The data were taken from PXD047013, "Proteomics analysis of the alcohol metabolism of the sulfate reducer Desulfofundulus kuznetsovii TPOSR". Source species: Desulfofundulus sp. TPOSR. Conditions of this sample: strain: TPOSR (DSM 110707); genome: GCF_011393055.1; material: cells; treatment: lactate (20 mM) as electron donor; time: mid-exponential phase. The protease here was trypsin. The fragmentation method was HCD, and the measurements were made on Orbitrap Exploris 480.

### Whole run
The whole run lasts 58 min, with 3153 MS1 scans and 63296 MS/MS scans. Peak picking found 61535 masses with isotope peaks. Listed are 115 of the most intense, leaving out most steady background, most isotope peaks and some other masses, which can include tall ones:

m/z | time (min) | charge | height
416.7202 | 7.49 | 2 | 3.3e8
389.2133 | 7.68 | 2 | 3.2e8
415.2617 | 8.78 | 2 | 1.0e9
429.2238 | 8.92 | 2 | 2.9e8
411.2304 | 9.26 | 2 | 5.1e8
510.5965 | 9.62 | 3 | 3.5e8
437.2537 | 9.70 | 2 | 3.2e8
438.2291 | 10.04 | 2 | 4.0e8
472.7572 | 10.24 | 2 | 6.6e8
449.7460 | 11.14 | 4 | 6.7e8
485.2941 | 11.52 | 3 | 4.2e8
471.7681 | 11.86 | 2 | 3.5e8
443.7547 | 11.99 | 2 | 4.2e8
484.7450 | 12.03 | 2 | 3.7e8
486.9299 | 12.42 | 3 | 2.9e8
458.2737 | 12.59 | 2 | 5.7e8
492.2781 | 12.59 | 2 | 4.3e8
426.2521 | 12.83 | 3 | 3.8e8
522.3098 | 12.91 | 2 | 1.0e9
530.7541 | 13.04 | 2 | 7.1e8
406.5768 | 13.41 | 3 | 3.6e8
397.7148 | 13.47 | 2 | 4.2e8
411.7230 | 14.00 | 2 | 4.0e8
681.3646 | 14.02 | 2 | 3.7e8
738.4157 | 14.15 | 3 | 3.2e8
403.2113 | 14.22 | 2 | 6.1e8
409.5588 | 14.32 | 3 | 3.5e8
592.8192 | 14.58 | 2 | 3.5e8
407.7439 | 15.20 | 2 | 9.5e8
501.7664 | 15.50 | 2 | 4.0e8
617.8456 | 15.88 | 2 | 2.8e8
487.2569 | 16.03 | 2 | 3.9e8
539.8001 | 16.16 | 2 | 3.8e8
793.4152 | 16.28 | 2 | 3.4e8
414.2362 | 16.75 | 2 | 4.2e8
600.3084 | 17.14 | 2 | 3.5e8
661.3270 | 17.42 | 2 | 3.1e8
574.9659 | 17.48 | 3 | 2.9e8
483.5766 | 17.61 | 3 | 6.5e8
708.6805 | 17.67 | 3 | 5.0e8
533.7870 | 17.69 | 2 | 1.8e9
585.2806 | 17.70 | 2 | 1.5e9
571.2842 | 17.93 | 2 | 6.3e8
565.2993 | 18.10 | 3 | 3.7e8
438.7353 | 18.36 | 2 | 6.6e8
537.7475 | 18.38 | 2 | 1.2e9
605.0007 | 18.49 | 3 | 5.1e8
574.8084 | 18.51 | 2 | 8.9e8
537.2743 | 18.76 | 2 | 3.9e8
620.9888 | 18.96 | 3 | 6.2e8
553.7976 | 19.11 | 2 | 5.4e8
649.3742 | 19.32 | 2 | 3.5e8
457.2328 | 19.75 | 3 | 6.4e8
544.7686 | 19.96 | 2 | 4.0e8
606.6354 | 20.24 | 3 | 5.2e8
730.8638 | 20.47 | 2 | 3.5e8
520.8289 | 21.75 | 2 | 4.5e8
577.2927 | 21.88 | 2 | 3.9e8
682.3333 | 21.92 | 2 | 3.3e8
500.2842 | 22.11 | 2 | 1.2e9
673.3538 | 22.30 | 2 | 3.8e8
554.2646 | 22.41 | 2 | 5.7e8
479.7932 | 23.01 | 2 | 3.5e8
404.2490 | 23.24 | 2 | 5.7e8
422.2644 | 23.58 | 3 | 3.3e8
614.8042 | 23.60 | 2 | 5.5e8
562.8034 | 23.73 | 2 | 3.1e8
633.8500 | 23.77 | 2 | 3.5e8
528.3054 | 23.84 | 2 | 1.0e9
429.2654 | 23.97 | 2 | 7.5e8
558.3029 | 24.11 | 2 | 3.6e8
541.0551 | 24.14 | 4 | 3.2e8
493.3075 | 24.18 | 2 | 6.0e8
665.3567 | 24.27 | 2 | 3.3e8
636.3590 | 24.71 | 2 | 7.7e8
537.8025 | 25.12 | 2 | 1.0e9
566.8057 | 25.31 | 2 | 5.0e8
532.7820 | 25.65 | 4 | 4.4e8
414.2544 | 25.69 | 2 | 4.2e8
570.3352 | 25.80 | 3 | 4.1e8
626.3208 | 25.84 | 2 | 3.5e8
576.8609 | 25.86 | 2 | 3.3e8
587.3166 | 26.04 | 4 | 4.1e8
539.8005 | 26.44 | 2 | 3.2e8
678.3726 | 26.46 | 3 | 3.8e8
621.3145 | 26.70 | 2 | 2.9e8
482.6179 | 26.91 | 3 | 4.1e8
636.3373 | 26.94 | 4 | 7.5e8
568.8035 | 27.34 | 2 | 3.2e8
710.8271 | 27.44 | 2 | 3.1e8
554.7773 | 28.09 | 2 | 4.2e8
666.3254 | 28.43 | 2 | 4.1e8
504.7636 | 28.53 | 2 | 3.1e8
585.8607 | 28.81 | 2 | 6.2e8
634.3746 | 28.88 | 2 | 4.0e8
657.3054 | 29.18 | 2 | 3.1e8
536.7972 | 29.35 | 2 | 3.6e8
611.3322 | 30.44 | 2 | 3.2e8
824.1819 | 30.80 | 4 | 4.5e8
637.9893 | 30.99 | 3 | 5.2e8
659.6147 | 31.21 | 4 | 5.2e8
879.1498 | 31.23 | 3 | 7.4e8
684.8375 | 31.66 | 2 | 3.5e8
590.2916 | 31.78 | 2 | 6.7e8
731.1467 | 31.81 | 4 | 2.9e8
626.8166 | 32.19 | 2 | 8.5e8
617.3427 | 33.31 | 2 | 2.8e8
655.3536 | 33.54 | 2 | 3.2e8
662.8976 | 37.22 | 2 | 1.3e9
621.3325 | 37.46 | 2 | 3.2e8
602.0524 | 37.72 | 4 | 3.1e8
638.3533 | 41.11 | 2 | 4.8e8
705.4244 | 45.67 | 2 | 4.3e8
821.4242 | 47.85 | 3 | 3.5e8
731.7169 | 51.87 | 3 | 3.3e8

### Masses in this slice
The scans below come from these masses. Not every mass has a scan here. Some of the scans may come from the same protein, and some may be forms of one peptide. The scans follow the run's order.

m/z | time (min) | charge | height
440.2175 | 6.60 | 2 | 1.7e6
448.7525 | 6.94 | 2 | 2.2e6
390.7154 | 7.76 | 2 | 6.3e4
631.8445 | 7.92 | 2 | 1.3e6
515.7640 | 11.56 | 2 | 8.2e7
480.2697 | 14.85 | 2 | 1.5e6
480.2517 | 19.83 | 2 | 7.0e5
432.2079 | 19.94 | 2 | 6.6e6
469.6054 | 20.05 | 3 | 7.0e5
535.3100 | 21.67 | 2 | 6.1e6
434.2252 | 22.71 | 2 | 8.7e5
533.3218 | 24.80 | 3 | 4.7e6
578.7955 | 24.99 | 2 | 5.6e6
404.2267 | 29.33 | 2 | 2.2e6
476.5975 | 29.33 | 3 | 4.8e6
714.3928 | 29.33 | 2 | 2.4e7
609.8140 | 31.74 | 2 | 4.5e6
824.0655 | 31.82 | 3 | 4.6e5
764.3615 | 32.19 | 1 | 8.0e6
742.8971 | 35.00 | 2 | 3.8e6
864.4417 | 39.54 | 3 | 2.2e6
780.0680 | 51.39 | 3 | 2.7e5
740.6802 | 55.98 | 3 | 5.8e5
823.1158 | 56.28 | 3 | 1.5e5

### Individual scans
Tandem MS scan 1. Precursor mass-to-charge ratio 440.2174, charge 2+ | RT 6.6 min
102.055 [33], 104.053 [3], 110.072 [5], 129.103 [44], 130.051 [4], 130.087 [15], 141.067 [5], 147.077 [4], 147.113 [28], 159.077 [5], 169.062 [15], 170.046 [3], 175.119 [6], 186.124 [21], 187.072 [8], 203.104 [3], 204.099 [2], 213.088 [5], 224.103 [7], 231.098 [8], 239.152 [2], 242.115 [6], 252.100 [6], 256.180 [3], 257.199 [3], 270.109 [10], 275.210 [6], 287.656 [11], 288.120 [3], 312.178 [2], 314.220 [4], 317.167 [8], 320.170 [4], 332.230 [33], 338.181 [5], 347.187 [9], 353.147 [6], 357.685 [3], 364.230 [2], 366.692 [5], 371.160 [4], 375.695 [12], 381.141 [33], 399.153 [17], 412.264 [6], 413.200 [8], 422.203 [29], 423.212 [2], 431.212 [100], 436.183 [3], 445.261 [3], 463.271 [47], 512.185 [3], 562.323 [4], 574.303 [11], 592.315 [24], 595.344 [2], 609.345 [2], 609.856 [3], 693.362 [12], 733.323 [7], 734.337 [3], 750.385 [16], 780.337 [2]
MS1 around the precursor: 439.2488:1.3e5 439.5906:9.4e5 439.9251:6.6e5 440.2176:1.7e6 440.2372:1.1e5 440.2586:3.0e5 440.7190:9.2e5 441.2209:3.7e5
Annotated peaks:
  147.113 y1
  275.210 y2
  332.230 y3
  463.271 y4
  592.315 y5
  693.362 y6
  347.187 y6++
  750.385 y7
  375.695 y7++
  187.072 b2
  288.120 b3
  733.323 b7
  129.103 y1-H2O
  130.087 y1-NH3
  257.199 y2-H2O
  314.220 y3-H2O
  445.261 y4-H2O
  574.303 y5-H2O
  287.656 y5-H2O++
  338.181 y6-H2O++
  366.692 y7-H2O++
  169.062 b2-H2O
  270.109 b3-H2O
  399.153 b4-H2O
  102.055 a1
  159.077 a2
  431.212 precursor-H2O++
  186.124 int. GK
  203.104 int. TE-CO
  213.088 int. TE-H2O
  231.098 int. TE
  317.167 int. MGK
  104.053 imm(M)
Leading candidate: EGTEMGKK
Confidence in the match: 99%
Other candidates: none close

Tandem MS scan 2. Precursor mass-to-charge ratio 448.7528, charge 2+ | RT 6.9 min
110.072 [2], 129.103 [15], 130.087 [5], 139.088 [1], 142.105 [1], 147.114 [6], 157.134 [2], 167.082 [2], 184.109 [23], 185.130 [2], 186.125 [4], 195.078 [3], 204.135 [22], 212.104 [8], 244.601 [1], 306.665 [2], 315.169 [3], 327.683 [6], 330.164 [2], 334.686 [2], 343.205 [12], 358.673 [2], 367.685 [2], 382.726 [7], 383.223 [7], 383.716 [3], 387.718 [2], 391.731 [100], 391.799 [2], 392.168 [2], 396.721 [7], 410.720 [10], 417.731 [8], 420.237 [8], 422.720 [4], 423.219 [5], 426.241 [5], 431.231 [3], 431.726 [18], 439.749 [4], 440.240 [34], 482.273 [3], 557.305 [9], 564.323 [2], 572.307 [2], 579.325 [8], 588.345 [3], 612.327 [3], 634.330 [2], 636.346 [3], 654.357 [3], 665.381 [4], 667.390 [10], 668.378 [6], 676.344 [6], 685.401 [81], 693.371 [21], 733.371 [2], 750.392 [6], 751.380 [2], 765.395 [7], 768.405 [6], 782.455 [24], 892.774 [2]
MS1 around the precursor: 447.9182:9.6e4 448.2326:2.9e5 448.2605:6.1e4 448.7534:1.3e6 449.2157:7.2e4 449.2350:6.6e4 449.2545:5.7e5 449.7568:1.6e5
Annotated peaks:
  147.114 y1
  204.135 y2
  588.345 y5
  685.401 y6
  343.205 y6++
  782.455 y7
  391.731 y7++
  212.104 b2
  564.323 b5
  693.371 b6
  750.392 b7
  129.103 y1-H2O
  130.087 y1-NH3
  186.125 y2-H2O
  315.169 y3-H2O
  667.390 y6-H2O
  668.378 y6-NH3
  382.726 y7-H2O++
  195.078 b2-NH3
  676.344 b6-NH3
  733.371 b7-NH3
  184.109 a2
  439.749 precursor-H2O++
  440.240 precursor-NH3++
  482.273 int. PRVE
  579.325 int. PPRVE
  636.346 int. PPRVEG
Leading candidate: NPPRVEGK
Confidence in the match: 99%
Other candidates: none close

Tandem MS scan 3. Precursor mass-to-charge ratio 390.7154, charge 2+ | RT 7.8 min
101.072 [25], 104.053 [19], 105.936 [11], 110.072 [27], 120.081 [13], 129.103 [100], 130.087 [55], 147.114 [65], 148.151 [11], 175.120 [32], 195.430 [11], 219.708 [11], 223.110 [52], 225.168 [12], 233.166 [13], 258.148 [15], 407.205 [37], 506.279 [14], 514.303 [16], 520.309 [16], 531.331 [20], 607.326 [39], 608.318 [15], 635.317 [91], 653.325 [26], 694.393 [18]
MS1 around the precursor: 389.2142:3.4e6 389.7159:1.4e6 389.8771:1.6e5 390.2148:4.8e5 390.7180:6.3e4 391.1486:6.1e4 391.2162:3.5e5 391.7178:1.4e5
Annotated peaks: no ion series assigned
Leading candidate: not identified

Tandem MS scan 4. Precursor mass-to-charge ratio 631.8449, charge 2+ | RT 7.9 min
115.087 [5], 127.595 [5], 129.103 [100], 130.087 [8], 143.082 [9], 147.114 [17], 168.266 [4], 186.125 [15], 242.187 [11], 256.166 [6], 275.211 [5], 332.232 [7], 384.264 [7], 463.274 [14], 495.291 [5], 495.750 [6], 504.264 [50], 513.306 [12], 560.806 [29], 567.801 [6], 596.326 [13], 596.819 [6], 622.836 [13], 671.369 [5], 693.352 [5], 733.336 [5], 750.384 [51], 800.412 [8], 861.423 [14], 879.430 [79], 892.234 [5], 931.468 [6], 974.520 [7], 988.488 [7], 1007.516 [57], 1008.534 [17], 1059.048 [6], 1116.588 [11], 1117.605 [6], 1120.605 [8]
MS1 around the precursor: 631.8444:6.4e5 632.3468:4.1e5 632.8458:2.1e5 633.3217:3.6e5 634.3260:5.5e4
Compared with scan 1, the neutral mass is about 383.26 Da heavier. Shared peaks include that scan's y1, y2, y3, y4, y6 and y7. Shifted by that mass: scan 1's b3 to 671.369 (b7 here), b7 to 1116.588 (b11 here).
Annotated peaks:
  147.114 y1
  275.211 y2
  332.232 y3
  463.274 y4
  693.352 y6
  750.384 y7
  879.430 y8
  1007.516 y9
  504.264 y9++
  1120.605 y10
  560.806 y10++
  596.326 y11++
  143.082 b2
  256.166 b3
  384.264 b4
  513.306 b5
  671.369 b7
  800.412 b8
  931.468 b9
  988.488 b10
  1116.588 b11
  129.103 y1-H2O
  130.087 y1-NH3
  861.423 y8-H2O
  495.750 y9-NH3++
  495.291 b5-H2O
  115.087 a2
  622.836 precursor-H2O++
  186.125 int. GK
  242.187 int. IK
Leading candidate: AAIKEGTEMGKK
Confidence in the match: 99%
Other candidates: none close

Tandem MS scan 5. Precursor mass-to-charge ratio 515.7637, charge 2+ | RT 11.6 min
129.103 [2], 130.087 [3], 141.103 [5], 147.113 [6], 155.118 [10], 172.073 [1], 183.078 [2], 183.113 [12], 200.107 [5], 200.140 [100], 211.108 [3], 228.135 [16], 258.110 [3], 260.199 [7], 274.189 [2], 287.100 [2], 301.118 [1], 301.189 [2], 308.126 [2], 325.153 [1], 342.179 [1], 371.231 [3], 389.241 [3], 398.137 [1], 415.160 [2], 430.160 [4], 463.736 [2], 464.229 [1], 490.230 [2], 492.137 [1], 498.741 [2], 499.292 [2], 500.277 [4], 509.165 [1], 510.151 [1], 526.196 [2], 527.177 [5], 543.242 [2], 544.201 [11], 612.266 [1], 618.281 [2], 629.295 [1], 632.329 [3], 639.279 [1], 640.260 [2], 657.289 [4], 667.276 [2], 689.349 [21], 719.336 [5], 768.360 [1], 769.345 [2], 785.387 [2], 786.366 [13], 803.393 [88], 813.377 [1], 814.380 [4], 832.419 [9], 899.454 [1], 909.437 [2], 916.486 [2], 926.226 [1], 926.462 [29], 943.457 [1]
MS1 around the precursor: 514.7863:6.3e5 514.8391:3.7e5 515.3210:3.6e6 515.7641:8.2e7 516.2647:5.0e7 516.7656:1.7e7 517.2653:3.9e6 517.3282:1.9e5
Annotated peaks:
  147.113 y1
  260.199 y2
  389.241 y3
  632.329 y5
  689.349 y6
  803.393 y7
  916.486 y8
  228.135 b2
  342.179 b3
  129.103 y1-H2O
  130.087 y1-NH3
  371.231 y3-H2O
  499.292 y4-H2O
  500.277 y4-NH3
  785.387 y7-H2O
  786.366 y7-NH3
  899.454 y8-NH3
  211.108 b2-NH3
  325.153 b3-NH3
  200.140 a2
  172.073 int. NG
  258.110 int. QE
  287.100 int. NGD
  301.118 int. GDQ
  415.160 int. NGDQ
  430.160 int. GDQE
Leading candidate: NINGDQEIK
Confidence in the match: 99%
Other candidates: none close

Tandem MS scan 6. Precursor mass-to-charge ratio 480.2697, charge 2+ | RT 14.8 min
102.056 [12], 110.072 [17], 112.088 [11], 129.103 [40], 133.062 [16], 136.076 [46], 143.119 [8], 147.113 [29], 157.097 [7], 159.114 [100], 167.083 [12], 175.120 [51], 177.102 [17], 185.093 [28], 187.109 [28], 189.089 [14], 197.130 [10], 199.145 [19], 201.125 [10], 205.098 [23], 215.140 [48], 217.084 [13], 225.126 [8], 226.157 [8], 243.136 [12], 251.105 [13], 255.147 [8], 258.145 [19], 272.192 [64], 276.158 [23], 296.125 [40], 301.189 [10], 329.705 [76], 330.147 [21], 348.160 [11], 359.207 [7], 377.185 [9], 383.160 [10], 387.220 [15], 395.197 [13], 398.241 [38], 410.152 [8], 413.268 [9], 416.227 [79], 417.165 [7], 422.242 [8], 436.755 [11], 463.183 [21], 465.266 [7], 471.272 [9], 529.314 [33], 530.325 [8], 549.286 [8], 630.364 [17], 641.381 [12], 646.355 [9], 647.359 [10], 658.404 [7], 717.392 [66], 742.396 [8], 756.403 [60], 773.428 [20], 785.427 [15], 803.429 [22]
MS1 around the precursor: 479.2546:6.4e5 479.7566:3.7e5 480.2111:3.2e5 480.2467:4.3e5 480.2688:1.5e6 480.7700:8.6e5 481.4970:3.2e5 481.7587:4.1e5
Annotated peaks:
  175.120 y1
  272.192 y4++
  658.404 y5
  329.705 y5++
  773.428 y6
  387.220 y6++
  436.755 y7++
  187.109 b2
  417.165 b4
  785.427 b7
  413.268 y3-NH3
  641.381 y5-NH3
  756.403 y6-NH3
  159.114 a2
  471.272 precursor-H2O++
  112.088 imm(R-NH3)
Leading candidate: SVDDLVRR
Confidence in the match: 95%
Other candidates: none close

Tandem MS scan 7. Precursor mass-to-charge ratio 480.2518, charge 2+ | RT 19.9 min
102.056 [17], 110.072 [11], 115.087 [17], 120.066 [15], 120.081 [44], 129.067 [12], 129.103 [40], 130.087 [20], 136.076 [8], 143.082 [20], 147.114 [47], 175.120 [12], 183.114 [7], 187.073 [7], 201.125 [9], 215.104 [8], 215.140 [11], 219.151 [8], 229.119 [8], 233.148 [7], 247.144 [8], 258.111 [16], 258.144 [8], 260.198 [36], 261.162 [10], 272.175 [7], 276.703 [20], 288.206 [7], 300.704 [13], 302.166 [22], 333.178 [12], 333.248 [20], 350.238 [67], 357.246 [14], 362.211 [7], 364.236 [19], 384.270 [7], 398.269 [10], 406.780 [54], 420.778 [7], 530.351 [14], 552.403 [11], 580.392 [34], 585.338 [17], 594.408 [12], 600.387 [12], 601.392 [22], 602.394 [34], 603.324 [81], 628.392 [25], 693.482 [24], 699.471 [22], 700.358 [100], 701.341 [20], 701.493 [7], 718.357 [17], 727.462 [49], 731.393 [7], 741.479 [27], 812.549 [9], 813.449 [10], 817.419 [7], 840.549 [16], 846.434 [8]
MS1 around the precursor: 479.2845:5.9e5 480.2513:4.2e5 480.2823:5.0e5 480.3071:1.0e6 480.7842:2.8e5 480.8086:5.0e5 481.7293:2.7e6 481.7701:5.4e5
Annotated peaks:
  175.120 y1
  272.175 y2
  603.324 y5
  302.166 y5++
  718.357 y6
  817.419 y7
  143.082 b2
  115.087 a2
  120.081 imm(F)
Leading candidate: AAVDPSFPR
Confidence in the match: 98%
Other candidates: none close

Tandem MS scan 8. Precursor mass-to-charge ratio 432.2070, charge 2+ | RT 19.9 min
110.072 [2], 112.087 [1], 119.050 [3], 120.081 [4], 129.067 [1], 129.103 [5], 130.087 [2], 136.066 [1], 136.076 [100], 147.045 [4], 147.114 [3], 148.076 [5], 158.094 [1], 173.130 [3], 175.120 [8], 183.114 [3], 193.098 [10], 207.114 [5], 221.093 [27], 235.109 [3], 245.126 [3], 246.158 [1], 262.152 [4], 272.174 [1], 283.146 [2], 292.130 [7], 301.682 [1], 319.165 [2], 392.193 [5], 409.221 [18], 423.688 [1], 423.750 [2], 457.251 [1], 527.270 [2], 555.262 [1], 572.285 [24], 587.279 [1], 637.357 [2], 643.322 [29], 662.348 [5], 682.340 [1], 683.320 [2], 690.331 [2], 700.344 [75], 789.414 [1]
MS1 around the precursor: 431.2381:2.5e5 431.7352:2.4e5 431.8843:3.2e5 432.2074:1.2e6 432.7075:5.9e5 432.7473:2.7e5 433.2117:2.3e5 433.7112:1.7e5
Annotated peaks:
  175.120 y1
  262.152 y2
  409.221 y3
  572.285 y4
  643.322 y5
  700.344 y6
  221.093 b2
  292.130 b3
  158.094 y1-NH3
  245.126 y2-NH3
  392.193 y3-NH3
  555.262 y4-NH3
  683.320 y6-NH3
  193.098 a2
  129.067 int. GA
  207.114 int. AY-CO
  235.109 int. AY
  112.087 imm(R-NH3)
  120.081 imm(F)
  136.076 imm(Y)
Leading candidate: YGAYFSR
Confidence in the match: 99%
Other candidates: none close

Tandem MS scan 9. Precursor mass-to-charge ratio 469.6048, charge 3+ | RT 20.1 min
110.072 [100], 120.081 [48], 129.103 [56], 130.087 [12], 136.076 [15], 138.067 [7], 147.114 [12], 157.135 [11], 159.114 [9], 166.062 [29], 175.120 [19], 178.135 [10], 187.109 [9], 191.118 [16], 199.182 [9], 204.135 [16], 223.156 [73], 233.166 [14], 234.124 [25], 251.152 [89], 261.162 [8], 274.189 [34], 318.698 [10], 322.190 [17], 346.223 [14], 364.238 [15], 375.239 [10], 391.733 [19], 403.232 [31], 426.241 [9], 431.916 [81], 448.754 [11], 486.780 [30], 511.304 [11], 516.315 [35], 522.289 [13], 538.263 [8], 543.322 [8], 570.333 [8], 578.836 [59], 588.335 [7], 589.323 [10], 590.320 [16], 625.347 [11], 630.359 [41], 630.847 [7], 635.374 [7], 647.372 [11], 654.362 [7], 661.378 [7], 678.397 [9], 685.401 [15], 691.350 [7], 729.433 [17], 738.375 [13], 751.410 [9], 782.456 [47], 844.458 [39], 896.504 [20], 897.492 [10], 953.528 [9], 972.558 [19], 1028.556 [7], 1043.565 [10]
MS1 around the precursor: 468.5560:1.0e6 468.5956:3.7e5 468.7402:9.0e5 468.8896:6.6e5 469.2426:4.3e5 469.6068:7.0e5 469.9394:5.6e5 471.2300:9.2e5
Against scan 2, this peptide measures about 510.30 Da heavier. The peaks in common include that scan's y1, y2, y6, y7 and y7++.
Annotated peaks:
  147.114 y1
  204.135 y2
  685.401 y6
  782.456 y7
  391.733 y7++
  896.504 y8
  448.754 y8++
  1043.565 y9
  522.289 y9++
  578.836 y10++
  635.374 y11++
  251.152 b2
  364.238 b3
  511.304 b4
  625.347 b5
  630.847 b11++
  129.103 y1-H2O
  130.087 y1-NH3
  187.109 y2-NH3
  570.333 y5-H2O
  346.223 b3-H2O
  223.156 a2
  233.166 int. LF-CO
  261.162 int. LF
  110.072 imm(H)
  120.081 imm(F)
Leading candidate: HILFNPPRVEGK
Confidence in the match: 99%
Other candidates: none close

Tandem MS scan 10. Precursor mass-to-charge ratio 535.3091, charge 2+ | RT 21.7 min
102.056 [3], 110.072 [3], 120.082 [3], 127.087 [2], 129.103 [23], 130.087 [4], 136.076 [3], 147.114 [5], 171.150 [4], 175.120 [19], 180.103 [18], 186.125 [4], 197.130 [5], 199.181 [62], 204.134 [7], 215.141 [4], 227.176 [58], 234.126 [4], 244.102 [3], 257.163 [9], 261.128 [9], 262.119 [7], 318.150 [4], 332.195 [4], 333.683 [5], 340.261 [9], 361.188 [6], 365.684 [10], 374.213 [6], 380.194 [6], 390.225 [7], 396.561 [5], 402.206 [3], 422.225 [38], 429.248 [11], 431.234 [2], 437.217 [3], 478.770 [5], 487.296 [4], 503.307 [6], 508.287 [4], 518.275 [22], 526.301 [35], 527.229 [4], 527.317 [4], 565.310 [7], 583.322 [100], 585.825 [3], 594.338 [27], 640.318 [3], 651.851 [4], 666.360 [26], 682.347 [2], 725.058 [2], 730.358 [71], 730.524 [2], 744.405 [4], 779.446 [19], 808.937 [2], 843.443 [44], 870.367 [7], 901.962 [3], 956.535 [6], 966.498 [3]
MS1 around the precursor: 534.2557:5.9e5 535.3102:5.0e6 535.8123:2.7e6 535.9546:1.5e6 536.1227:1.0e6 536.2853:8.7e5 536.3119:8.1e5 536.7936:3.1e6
Annotated peaks:
  147.114 y1
  204.134 y2
  332.195 y4
  429.248 y5
  526.301 y6
  583.322 y7
  730.358 y8
  365.684 y8++
  843.443 y9
  422.225 y9++
  956.535 y10
  478.770 y10++
  227.176 b2
  340.261 b3
  487.296 b4
  129.103 y1-H2O
  130.087 y1-NH3
  186.125 y2-H2O
  257.163 y3-H2O
  666.360 y8-CH4SO
  333.683 y8-CH4SO++
  779.446 y9-CH4SO
  390.225 y9-CH4SO++
  199.181 a2
  503.307 precursor-CH4SO++
  261.128 int. IM[Oxidation]
  318.150 int. IM[Oxidation]G
  374.213 int. LIM[Oxidation]
  380.194 int. PPGAG
  431.234 int. LIM[Oxidation]G
Leading candidate: LLIM[Oxidation]GPPGAGK
Confidence in the match: 99%
Other candidates: none close

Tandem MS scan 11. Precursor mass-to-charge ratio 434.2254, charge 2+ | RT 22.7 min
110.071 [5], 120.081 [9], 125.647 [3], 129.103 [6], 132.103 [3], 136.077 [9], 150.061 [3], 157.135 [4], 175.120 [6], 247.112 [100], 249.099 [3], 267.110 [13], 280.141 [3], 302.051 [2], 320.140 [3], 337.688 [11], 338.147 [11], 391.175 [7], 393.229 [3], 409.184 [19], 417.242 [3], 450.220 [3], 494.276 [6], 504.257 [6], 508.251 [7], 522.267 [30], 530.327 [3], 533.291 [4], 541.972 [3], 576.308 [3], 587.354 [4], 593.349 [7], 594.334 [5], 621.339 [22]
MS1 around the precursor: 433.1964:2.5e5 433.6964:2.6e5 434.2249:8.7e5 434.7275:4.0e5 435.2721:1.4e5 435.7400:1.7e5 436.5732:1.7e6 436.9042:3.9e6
Annotated peaks:
  150.061 y1
  247.112 y2
  267.110 b2
  338.147 b3
  409.184 b4
  522.267 b5
  621.339 b6
  249.099 b2-H2O
  320.140 b3-H2O
  391.175 b4-H2O
  504.257 b5-H2O
  494.276 a5
  280.141 int. HAA
  393.229 int. HAAL
  110.071 imm(H)
Leading candidate: EHAALVPM
Confidence in the match: 99%
Other candidates: none close

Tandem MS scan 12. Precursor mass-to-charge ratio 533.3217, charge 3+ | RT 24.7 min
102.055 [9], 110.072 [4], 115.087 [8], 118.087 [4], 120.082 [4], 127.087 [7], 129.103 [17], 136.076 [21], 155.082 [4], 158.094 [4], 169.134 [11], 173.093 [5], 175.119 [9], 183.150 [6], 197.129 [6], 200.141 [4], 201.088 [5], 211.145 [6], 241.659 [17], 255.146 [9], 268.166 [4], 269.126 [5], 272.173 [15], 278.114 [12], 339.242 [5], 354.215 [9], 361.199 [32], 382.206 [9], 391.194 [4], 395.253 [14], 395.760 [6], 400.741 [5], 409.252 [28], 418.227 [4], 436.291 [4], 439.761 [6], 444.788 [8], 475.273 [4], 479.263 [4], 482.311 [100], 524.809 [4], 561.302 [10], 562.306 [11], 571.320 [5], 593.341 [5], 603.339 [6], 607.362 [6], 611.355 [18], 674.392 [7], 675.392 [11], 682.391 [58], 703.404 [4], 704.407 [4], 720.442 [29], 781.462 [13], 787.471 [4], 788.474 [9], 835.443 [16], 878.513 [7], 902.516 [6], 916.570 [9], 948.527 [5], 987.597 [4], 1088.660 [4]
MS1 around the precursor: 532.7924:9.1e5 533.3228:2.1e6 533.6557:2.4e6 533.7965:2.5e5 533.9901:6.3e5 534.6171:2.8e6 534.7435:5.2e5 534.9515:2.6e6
Annotated peaks:
  175.119 y1
  272.173 y2
  482.311 y4
  241.659 y4++
  611.355 y5
  682.391 y6
  781.462 y7
  878.513 y8
  439.761 y8++
  1088.660 y10
  155.082 b2
  269.126 b3
  382.206 b4
  607.362 b6
  720.442 b7
  409.252 b8++
  916.570 b9
  987.597 b10
  158.094 y1-NH3
  255.146 y2-NH3
  593.341 y5-H2O
  400.741 b8-NH3++
  127.087 a2
  354.215 a4
  169.134 int. PV-CO
  173.093 int. AE-CO
  183.150 int. PL-CO
  197.129 int. PV
  201.088 int. AE
  211.145 int. PL
  268.166 int. PVA
  339.242 int. IKP
  436.291 int. KPLP
  102.055 imm(E)
Leading candidate: GPNIKPLPVAEPLPR
Confidence in the match: 99%
Other candidates: none close

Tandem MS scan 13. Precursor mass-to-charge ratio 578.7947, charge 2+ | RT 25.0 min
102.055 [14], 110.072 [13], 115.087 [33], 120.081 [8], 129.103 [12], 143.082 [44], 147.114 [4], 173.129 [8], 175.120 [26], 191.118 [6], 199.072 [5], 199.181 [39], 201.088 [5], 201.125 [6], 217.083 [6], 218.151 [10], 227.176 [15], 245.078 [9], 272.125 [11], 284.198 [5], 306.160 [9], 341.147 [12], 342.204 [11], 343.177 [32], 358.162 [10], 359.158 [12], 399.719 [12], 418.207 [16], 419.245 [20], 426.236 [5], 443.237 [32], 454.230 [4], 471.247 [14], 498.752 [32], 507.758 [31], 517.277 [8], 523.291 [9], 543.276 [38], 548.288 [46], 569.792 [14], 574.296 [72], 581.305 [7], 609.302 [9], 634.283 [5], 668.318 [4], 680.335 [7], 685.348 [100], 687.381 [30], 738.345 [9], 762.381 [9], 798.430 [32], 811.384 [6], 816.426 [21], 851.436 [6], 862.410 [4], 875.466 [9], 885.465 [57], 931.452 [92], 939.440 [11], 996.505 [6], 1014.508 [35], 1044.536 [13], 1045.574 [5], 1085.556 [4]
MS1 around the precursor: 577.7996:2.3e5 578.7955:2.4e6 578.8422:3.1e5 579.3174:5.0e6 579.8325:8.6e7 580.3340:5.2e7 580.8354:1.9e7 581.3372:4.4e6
Annotated peaks:
  175.120 y1
  306.160 y2
  419.245 y3
  548.288 y4
  885.465 y7
  443.237 y7++
  272.125 b3
  609.302 b6
  738.345 b7
  851.436 b8
  581.305 a6
  569.792 precursor-H2O++
  342.204 int. VEI
  102.055 imm(E)
  110.072 imm(H)
Leading candidate: VDGHTVEIMR
Confidence in the match: 95%
Other candidates: none close

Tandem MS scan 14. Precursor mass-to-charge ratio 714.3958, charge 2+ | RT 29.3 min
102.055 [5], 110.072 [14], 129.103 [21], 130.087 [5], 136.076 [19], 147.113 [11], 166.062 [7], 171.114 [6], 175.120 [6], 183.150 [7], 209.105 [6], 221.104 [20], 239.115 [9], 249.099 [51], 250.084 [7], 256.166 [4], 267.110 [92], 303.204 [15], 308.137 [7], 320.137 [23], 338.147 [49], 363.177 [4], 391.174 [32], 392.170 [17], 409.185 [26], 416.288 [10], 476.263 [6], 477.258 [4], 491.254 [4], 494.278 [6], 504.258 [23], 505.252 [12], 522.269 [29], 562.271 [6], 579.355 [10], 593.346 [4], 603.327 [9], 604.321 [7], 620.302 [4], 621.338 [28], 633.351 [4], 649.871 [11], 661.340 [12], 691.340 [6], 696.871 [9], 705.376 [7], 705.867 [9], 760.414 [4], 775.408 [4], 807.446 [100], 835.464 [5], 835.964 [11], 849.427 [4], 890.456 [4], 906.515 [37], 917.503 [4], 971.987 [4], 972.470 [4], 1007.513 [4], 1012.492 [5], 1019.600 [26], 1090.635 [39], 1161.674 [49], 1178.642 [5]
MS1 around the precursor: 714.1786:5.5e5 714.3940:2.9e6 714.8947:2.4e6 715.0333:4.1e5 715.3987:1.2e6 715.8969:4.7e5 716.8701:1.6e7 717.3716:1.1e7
Relative to scan 11, this peptide measures about 560.34 Da heavier. Shared peaks include scan 11's b2, b3, b4, b5 and b6. Shifted by that mass: scan 11's y2 to 807.446 (y7 here).
Annotated peaks:
  147.113 y1
  303.204 y3
  416.288 y4
  579.355 y5
  807.446 y7
  906.515 y8
  1019.600 y9
  1090.635 y10
  1161.674 y11
  649.871 y12++
  267.110 b2
  338.147 b3
  409.185 b4
  522.269 b5
  621.338 b6
  849.427 b8
  1012.492 b9
  129.103 y1-H2O
  130.087 y1-NH3
  249.099 b2-H2O
  320.137 b3-H2O
  391.174 b4-H2O
  504.258 b5-H2O
  603.327 b6-H2O
  102.055 a1
  239.115 a2
  494.278 a5
  593.346 a6
  171.114 int. LG
  209.105 int. HA
  256.166 int. AAL
  505.252 int. PMYL
  562.271 int. PMYLG
  661.340 int. PMYLGV
  110.072 imm(H)
  136.076 imm(Y)
Leading candidate: EHAALVPMYLGVK
Confidence in the match: 99%
Other candidates: none close

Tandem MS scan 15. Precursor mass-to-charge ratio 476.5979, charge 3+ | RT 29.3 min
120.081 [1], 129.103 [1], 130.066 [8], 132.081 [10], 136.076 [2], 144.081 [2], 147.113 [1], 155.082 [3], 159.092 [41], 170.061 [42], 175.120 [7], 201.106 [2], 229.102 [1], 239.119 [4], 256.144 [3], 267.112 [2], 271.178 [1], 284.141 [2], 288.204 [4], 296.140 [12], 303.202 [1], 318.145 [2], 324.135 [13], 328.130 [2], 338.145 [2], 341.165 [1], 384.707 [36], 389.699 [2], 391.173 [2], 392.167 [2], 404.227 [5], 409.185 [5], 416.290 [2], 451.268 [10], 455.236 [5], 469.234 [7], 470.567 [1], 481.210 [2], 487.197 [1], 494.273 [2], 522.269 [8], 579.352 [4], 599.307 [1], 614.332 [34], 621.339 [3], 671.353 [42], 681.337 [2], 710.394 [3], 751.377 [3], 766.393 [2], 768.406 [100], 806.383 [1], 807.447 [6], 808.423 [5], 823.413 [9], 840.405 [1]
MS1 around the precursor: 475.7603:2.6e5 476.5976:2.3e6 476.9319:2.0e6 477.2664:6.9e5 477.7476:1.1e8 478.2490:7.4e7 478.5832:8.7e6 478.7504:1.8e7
The same neutral mass as scan 14, in a different charge state and at about the same time. Shared peaks include that scan's b4, b5, b6, y1, y3, y4, y5 and y7.
Annotated peaks:
  147.113 y1
  303.202 y3
  416.290 y4
  579.352 y5
  710.394 y6
  807.447 y7
  404.227 y7++
  267.112 b2
  338.145 b3
  409.185 b4
  522.269 b5
  621.339 b6
  129.103 y1-H2O
  391.173 b4-H2O
  494.273 a5
  136.076 imm(Y)
Leading candidate: EHAALVPMYLGVK
Confidence in the match: 90%
Other candidates: none close

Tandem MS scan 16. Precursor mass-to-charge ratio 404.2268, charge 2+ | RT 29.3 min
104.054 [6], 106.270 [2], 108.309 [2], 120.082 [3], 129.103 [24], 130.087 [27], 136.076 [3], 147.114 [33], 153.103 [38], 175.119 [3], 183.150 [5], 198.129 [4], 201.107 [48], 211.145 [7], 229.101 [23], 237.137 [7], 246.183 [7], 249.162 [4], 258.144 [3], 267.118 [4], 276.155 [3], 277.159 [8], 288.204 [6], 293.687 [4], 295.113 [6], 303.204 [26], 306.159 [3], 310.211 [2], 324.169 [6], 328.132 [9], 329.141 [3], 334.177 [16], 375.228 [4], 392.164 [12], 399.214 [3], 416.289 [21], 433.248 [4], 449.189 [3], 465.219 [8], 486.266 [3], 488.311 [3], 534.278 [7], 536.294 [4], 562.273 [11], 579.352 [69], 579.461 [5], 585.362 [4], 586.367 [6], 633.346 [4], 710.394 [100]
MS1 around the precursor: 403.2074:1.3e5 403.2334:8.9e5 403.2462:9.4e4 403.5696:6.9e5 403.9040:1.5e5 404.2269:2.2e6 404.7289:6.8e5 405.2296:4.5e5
Against scan 15, this peptide measures about 620.33 Da lighter. The two peak together, so the shorter may have broken off the longer in the ion source. Shared peaks include that scan's y1, y3, y4, y5 and y6.
Annotated peaks:
  147.114 y1
  246.183 y2
  303.204 y3
  416.289 y4
  579.352 y5
  710.394 y6
  229.101 b2
  392.164 b3
  562.273 b5
  129.103 y1-H2O
  130.087 y1-NH3
  201.107 a2
  534.278 a5
  249.162 int. YL-CO
  267.118 int. MY-CO
  277.159 int. YL
  295.113 int. MY
  334.177 int. YLG
  433.248 int. YLGV
  465.219 int. MYLG
  104.054 imm(M)
  136.076 imm(Y)
Leading candidate: PMYLGVK
Confidence in the match: 99%
Other candidates: none close

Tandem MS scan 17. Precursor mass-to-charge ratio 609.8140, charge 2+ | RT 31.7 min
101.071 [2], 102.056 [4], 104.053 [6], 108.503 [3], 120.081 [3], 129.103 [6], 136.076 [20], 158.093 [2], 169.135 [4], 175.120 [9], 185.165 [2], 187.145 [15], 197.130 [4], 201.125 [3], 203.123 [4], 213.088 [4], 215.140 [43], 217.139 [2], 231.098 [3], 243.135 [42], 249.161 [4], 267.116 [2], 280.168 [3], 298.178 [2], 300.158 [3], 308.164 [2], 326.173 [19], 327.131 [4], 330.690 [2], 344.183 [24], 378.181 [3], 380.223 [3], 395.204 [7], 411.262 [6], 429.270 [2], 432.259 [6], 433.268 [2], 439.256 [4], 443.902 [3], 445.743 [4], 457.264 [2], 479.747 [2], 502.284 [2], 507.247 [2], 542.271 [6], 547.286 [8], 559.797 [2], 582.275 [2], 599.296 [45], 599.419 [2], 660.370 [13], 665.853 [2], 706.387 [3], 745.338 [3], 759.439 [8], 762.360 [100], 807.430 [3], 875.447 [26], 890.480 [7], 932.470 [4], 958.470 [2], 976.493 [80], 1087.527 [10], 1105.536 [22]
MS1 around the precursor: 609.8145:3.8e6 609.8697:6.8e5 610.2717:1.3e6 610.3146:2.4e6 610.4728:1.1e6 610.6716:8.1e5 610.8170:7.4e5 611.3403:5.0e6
Annotated peaks:
  175.120 y1
  395.204 y3
  542.271 y4
  599.296 y5
  762.360 y6
  875.447 y7
  976.493 y8
  1105.536 y9
  243.135 b2
  344.183 b3
  457.264 b4
  158.093 y1-NH3
  378.181 y3-NH3
  582.275 y5-NH3
  745.338 y6-NH3
  479.747 y8-H2O++
  1087.527 y9-H2O
  326.173 b3-H2O
  439.256 b4-H2O
  215.140 a2
  429.270 a4
  213.088 int. ET-H2O
  231.098 int. ET
  507.247 int. ETIY
  102.056 imm(E)
  120.081 imm(F)
  136.076 imm(Y)
Leading candidate: IETIYGFGYR
Confidence in the match: 99%
Other candidates: none close

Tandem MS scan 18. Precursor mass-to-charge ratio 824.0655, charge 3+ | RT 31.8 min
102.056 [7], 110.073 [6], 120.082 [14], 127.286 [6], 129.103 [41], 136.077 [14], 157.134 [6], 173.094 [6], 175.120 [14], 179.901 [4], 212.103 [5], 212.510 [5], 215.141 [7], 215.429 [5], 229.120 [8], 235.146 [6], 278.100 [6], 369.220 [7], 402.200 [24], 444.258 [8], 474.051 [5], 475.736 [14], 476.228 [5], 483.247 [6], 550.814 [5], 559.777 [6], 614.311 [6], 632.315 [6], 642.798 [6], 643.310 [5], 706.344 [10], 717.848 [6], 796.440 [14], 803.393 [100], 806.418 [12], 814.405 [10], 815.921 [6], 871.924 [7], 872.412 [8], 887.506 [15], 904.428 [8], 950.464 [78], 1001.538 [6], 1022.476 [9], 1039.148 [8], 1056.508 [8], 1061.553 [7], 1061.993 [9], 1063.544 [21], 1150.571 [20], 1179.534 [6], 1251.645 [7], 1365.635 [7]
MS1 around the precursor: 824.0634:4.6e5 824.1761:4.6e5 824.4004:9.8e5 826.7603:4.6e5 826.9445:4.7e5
Annotated peaks:
  175.120 y1
  706.344 y6
  803.393 y7
  402.200 y7++
  950.464 y8
  475.736 y8++
  1063.544 y9
  1150.571 y10
  1251.645 y11
  173.094 b2
  632.315 b6
  369.220 b4-H2O
  614.311 b6-H2O
  215.141 int. TI
  229.120 int. EV
  102.056 imm(E)
  120.082 imm(F)
Leading candidate: ATITNMGAETGATTSIFPSDEVTR
Confidence in the match: 90%
Other candidates: none close

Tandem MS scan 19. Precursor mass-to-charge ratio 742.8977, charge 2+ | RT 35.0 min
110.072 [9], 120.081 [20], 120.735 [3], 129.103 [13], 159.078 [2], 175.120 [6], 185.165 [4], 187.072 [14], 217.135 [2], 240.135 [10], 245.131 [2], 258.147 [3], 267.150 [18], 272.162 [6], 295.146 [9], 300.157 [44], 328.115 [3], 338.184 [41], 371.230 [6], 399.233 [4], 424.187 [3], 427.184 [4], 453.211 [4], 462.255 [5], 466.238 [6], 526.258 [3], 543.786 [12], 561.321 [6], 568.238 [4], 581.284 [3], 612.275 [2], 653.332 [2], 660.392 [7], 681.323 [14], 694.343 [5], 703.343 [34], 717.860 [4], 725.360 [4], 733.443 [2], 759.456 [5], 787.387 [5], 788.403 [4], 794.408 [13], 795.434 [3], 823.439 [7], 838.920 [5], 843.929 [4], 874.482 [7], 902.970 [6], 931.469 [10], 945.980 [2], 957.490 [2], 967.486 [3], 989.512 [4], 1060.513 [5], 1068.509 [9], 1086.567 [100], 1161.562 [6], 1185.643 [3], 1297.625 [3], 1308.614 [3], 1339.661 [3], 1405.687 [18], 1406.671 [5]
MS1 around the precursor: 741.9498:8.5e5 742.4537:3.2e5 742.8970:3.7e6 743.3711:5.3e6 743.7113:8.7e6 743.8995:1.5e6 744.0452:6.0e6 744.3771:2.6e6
Annotated peaks:
  175.120 y1
  462.255 y4
  561.321 y5
  660.392 y6
  759.456 y7
  874.482 y8
  989.512 y9
  1086.567 y10
  543.786 y10++
  1185.643 y11
  187.072 b2
  300.157 b3
  159.078 a2
  272.162 a3
  328.115 int. PDD
  427.184 int. VPDD
Leading candidate: GELVPDDVVVGMVR
Confidence in the match: 99%
Other candidates: none close
Looks chimeric with: FFEKTGIPFTEHLIDDYR [z=3] - b2 295.146, y2 338.184, b3 424.187, y3 453.211, y4 568.238, b5 653.332, y5 681.323, y6 794.408, b7 823.439, y7 931.469, y8 1060.513, y9 1161.562, y11 1405.687

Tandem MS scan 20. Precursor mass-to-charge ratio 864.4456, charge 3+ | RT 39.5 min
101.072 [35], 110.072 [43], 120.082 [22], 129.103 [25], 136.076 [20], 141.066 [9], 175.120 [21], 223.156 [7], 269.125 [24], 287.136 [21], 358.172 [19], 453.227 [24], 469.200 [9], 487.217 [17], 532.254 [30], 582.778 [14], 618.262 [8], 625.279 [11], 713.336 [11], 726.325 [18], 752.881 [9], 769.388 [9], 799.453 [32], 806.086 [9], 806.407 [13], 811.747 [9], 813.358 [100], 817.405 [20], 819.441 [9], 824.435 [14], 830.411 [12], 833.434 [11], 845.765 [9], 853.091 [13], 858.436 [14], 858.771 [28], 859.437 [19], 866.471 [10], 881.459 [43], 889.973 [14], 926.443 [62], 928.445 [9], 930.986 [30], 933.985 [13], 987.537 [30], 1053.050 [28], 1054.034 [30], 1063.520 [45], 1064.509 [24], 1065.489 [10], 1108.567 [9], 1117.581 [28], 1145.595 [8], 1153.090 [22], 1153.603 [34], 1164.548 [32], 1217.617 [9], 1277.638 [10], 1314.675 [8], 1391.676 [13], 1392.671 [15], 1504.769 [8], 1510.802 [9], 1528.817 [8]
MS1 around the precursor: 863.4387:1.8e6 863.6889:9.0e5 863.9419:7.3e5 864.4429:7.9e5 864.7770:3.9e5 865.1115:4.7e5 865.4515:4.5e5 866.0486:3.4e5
Annotated peaks: no ion series assigned
Leading candidate: none found

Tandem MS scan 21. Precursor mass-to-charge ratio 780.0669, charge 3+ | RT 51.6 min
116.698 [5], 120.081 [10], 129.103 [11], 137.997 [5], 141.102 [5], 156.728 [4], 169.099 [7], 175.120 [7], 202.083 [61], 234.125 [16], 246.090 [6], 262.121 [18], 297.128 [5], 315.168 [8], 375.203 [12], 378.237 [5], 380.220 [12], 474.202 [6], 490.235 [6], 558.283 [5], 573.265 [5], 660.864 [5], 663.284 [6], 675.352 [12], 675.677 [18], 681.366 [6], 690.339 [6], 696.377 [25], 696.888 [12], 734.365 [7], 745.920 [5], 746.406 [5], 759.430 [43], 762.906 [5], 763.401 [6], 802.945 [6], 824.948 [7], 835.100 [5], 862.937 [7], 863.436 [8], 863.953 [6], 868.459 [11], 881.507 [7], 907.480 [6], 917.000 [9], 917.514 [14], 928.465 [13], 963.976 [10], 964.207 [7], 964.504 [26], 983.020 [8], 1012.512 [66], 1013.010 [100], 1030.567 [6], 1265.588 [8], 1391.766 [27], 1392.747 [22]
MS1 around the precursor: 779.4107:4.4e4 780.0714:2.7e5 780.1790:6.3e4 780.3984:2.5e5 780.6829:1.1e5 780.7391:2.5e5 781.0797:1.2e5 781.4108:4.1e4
Annotated peaks:
  175.120 y1
  759.430 y6
  380.220 y6++
  681.366 y12++
  762.906 y13++
  862.937 y15++
  928.465 y16++
  963.976 y17++
  1012.512 y18++
  202.083 b2
  315.168 b3
  663.284 int. PAMAEY
  120.081 imm(F)
  763.401 y13++ isotope
  863.436 y15++ isotope
  1013.010 y18++ isotope
Leading candidate: SNIPAMAEYVFAAVDPSFPRR
Confidence in the match: 90%
Other candidates: none close
Looks chimeric with: NFLDIMNVPYTIVKGDLETR [z=3] - b2 262.121, b3 375.203, b4 490.235, y8 917.514, y12 1391.766

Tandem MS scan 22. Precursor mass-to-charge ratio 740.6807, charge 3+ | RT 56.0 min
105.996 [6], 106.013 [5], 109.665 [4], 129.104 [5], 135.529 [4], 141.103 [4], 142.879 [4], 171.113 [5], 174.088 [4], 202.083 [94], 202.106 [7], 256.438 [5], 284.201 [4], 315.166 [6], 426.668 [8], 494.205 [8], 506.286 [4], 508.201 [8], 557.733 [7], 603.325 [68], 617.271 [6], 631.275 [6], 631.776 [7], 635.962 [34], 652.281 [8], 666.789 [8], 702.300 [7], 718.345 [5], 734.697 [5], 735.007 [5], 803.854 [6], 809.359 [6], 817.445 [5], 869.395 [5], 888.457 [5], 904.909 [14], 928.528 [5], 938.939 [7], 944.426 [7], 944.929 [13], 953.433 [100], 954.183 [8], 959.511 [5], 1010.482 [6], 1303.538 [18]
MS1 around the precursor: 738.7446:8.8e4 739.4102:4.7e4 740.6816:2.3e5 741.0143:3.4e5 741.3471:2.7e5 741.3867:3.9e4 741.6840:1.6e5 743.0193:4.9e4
Annotated peaks:
  603.325 y5
  718.345 y6
  888.457 y8
  959.511 y9
  803.854 y14++
  869.395 y15++
  904.909 y16++
  953.433 y17++
  635.962 y17+++
  202.083 b2
  315.166 b3
  944.426 y17-H2O++
  944.929 y17-NH3++
  174.088 a2
  735.007 precursor-NH3+++
  171.113 int. AV
Leading candidate: SNIPAMAEYVFAAVDPSFPR plus a potassium ion in place of a proton (+37.956 Da), site not determined
Confidence in the match: 40%
Other candidates: something unlisted (60%)

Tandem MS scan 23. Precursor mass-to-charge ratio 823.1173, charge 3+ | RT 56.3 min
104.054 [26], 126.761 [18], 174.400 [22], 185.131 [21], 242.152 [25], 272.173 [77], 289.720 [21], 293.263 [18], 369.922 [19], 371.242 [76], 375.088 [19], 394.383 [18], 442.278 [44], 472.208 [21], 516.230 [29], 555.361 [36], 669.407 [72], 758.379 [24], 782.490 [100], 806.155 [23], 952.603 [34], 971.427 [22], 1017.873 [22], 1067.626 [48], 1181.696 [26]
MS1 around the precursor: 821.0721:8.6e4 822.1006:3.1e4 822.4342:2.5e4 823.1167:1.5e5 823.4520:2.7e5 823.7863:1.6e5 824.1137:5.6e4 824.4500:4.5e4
Annotated peaks:
  272.173 y2
  371.242 y3
  442.278 y4
  555.361 y5
  669.407 y6
  782.490 y7
  952.603 y9
  1067.626 y10
  185.131 b2
  516.230 b5
  242.152 int. LQ
  104.054 imm(M)
Leading candidate: ALDDTLQTMGIQLDAVINIAVPR
Confidence in the match: 90%
Other candidates: none close

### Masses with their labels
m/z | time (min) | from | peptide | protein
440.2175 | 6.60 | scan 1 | EGTEMGKK | adk
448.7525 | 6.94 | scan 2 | NPPRVEGK | adk
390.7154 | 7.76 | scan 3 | unknown | -
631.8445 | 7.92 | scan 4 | AAIKEGTEMGKK | adk
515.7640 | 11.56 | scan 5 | NINGDQEIK | adk
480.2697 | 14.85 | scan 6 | SVDDLVRR | Stage 0 sporulation protein A homolog (A0A1M6C007)
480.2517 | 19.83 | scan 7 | AAVDPSFPR | Aconitase (A0A1M6G4Z4)
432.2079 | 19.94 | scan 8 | YGAYFSR | Aconitase (A0A1M6G4Z4)
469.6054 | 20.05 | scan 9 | HILFNPPRVEGK | adk
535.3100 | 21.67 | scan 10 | LLIM[Oxidation]GPPGAGK | adk
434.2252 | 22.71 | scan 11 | EHAALVPM | Aconitase (A0A1M6G4Z4)
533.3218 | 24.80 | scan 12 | GPNIKPLPVAEPLPR | Aconitase (A0A1M6G4Z4)
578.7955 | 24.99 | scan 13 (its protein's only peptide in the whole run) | VDGHTVEIMR | Anti-sigma-W factor RsiW (A0A1M6HQJ3) (rests on one peptide)
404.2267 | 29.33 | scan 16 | PMYLGVK | Aconitase (A0A1M6G4Z4)
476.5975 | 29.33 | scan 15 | EHAALVPMYLGVK | Aconitase (A0A1M6G4Z4)
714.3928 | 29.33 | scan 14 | EHAALVPMYLGVK | Aconitase (A0A1M6G4Z4)
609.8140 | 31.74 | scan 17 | IETIYGFGYR | Stage 0 sporulation protein A homolog (A0A1M6C007)
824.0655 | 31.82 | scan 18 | ATITNMGAETGATTSIFPSDEVTR | Aconitase (A0A1M6G4Z4)
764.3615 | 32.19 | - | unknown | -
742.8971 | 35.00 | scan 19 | GELVPDDVVVGMVR | adk
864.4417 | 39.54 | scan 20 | unknown | -
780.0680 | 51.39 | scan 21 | SNIPAMAEYVFAAVDPSFPRR | Aconitase (A0A1M6G4Z4)
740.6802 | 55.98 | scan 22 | SNIPAMAEYVFAAVDPSFPR + a potassium ion in place of a proton (+37.956 Da) (site open) (only a guess) | Aconitase (A0A1M6G4Z4), if the peptide is right
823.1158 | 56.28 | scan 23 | ALDDTLQTMGIQLDAVINIAVPR | adk

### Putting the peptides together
- Scans 1, 2, 4, 5, 9, 10, 19 and 23: 8 peptides of Adenylate kinase (adk, A0A1M6DJV5, Desulfofundulus thermosubterraneus). These scans cover residues 3-13, 37-48, 56-69, 95-117, 138-149 and 194-202 of its 213 residues.
- Scans 6 and 17: 2 peptides of Stage 0 sporulation protein A homolog (SAMN02745219_00541, A0A1M6C007, Desulfofundulus thermosubterraneus). These scans cover residues 191-198 and 208-217 of its 220 residues.
- Scans 7, 8, 11, 12, 14, 15, 16, 18 and 21: 8 peptides of Aconitase (SAMN02745219_01632, A0A1M6G4Z4, Desulfofundulus thermosubterraneus). These scans cover residues 88-94, 208-231, 449-463, 494-514 and 536-548 of its 640 residues. Scan 22 may belong here too.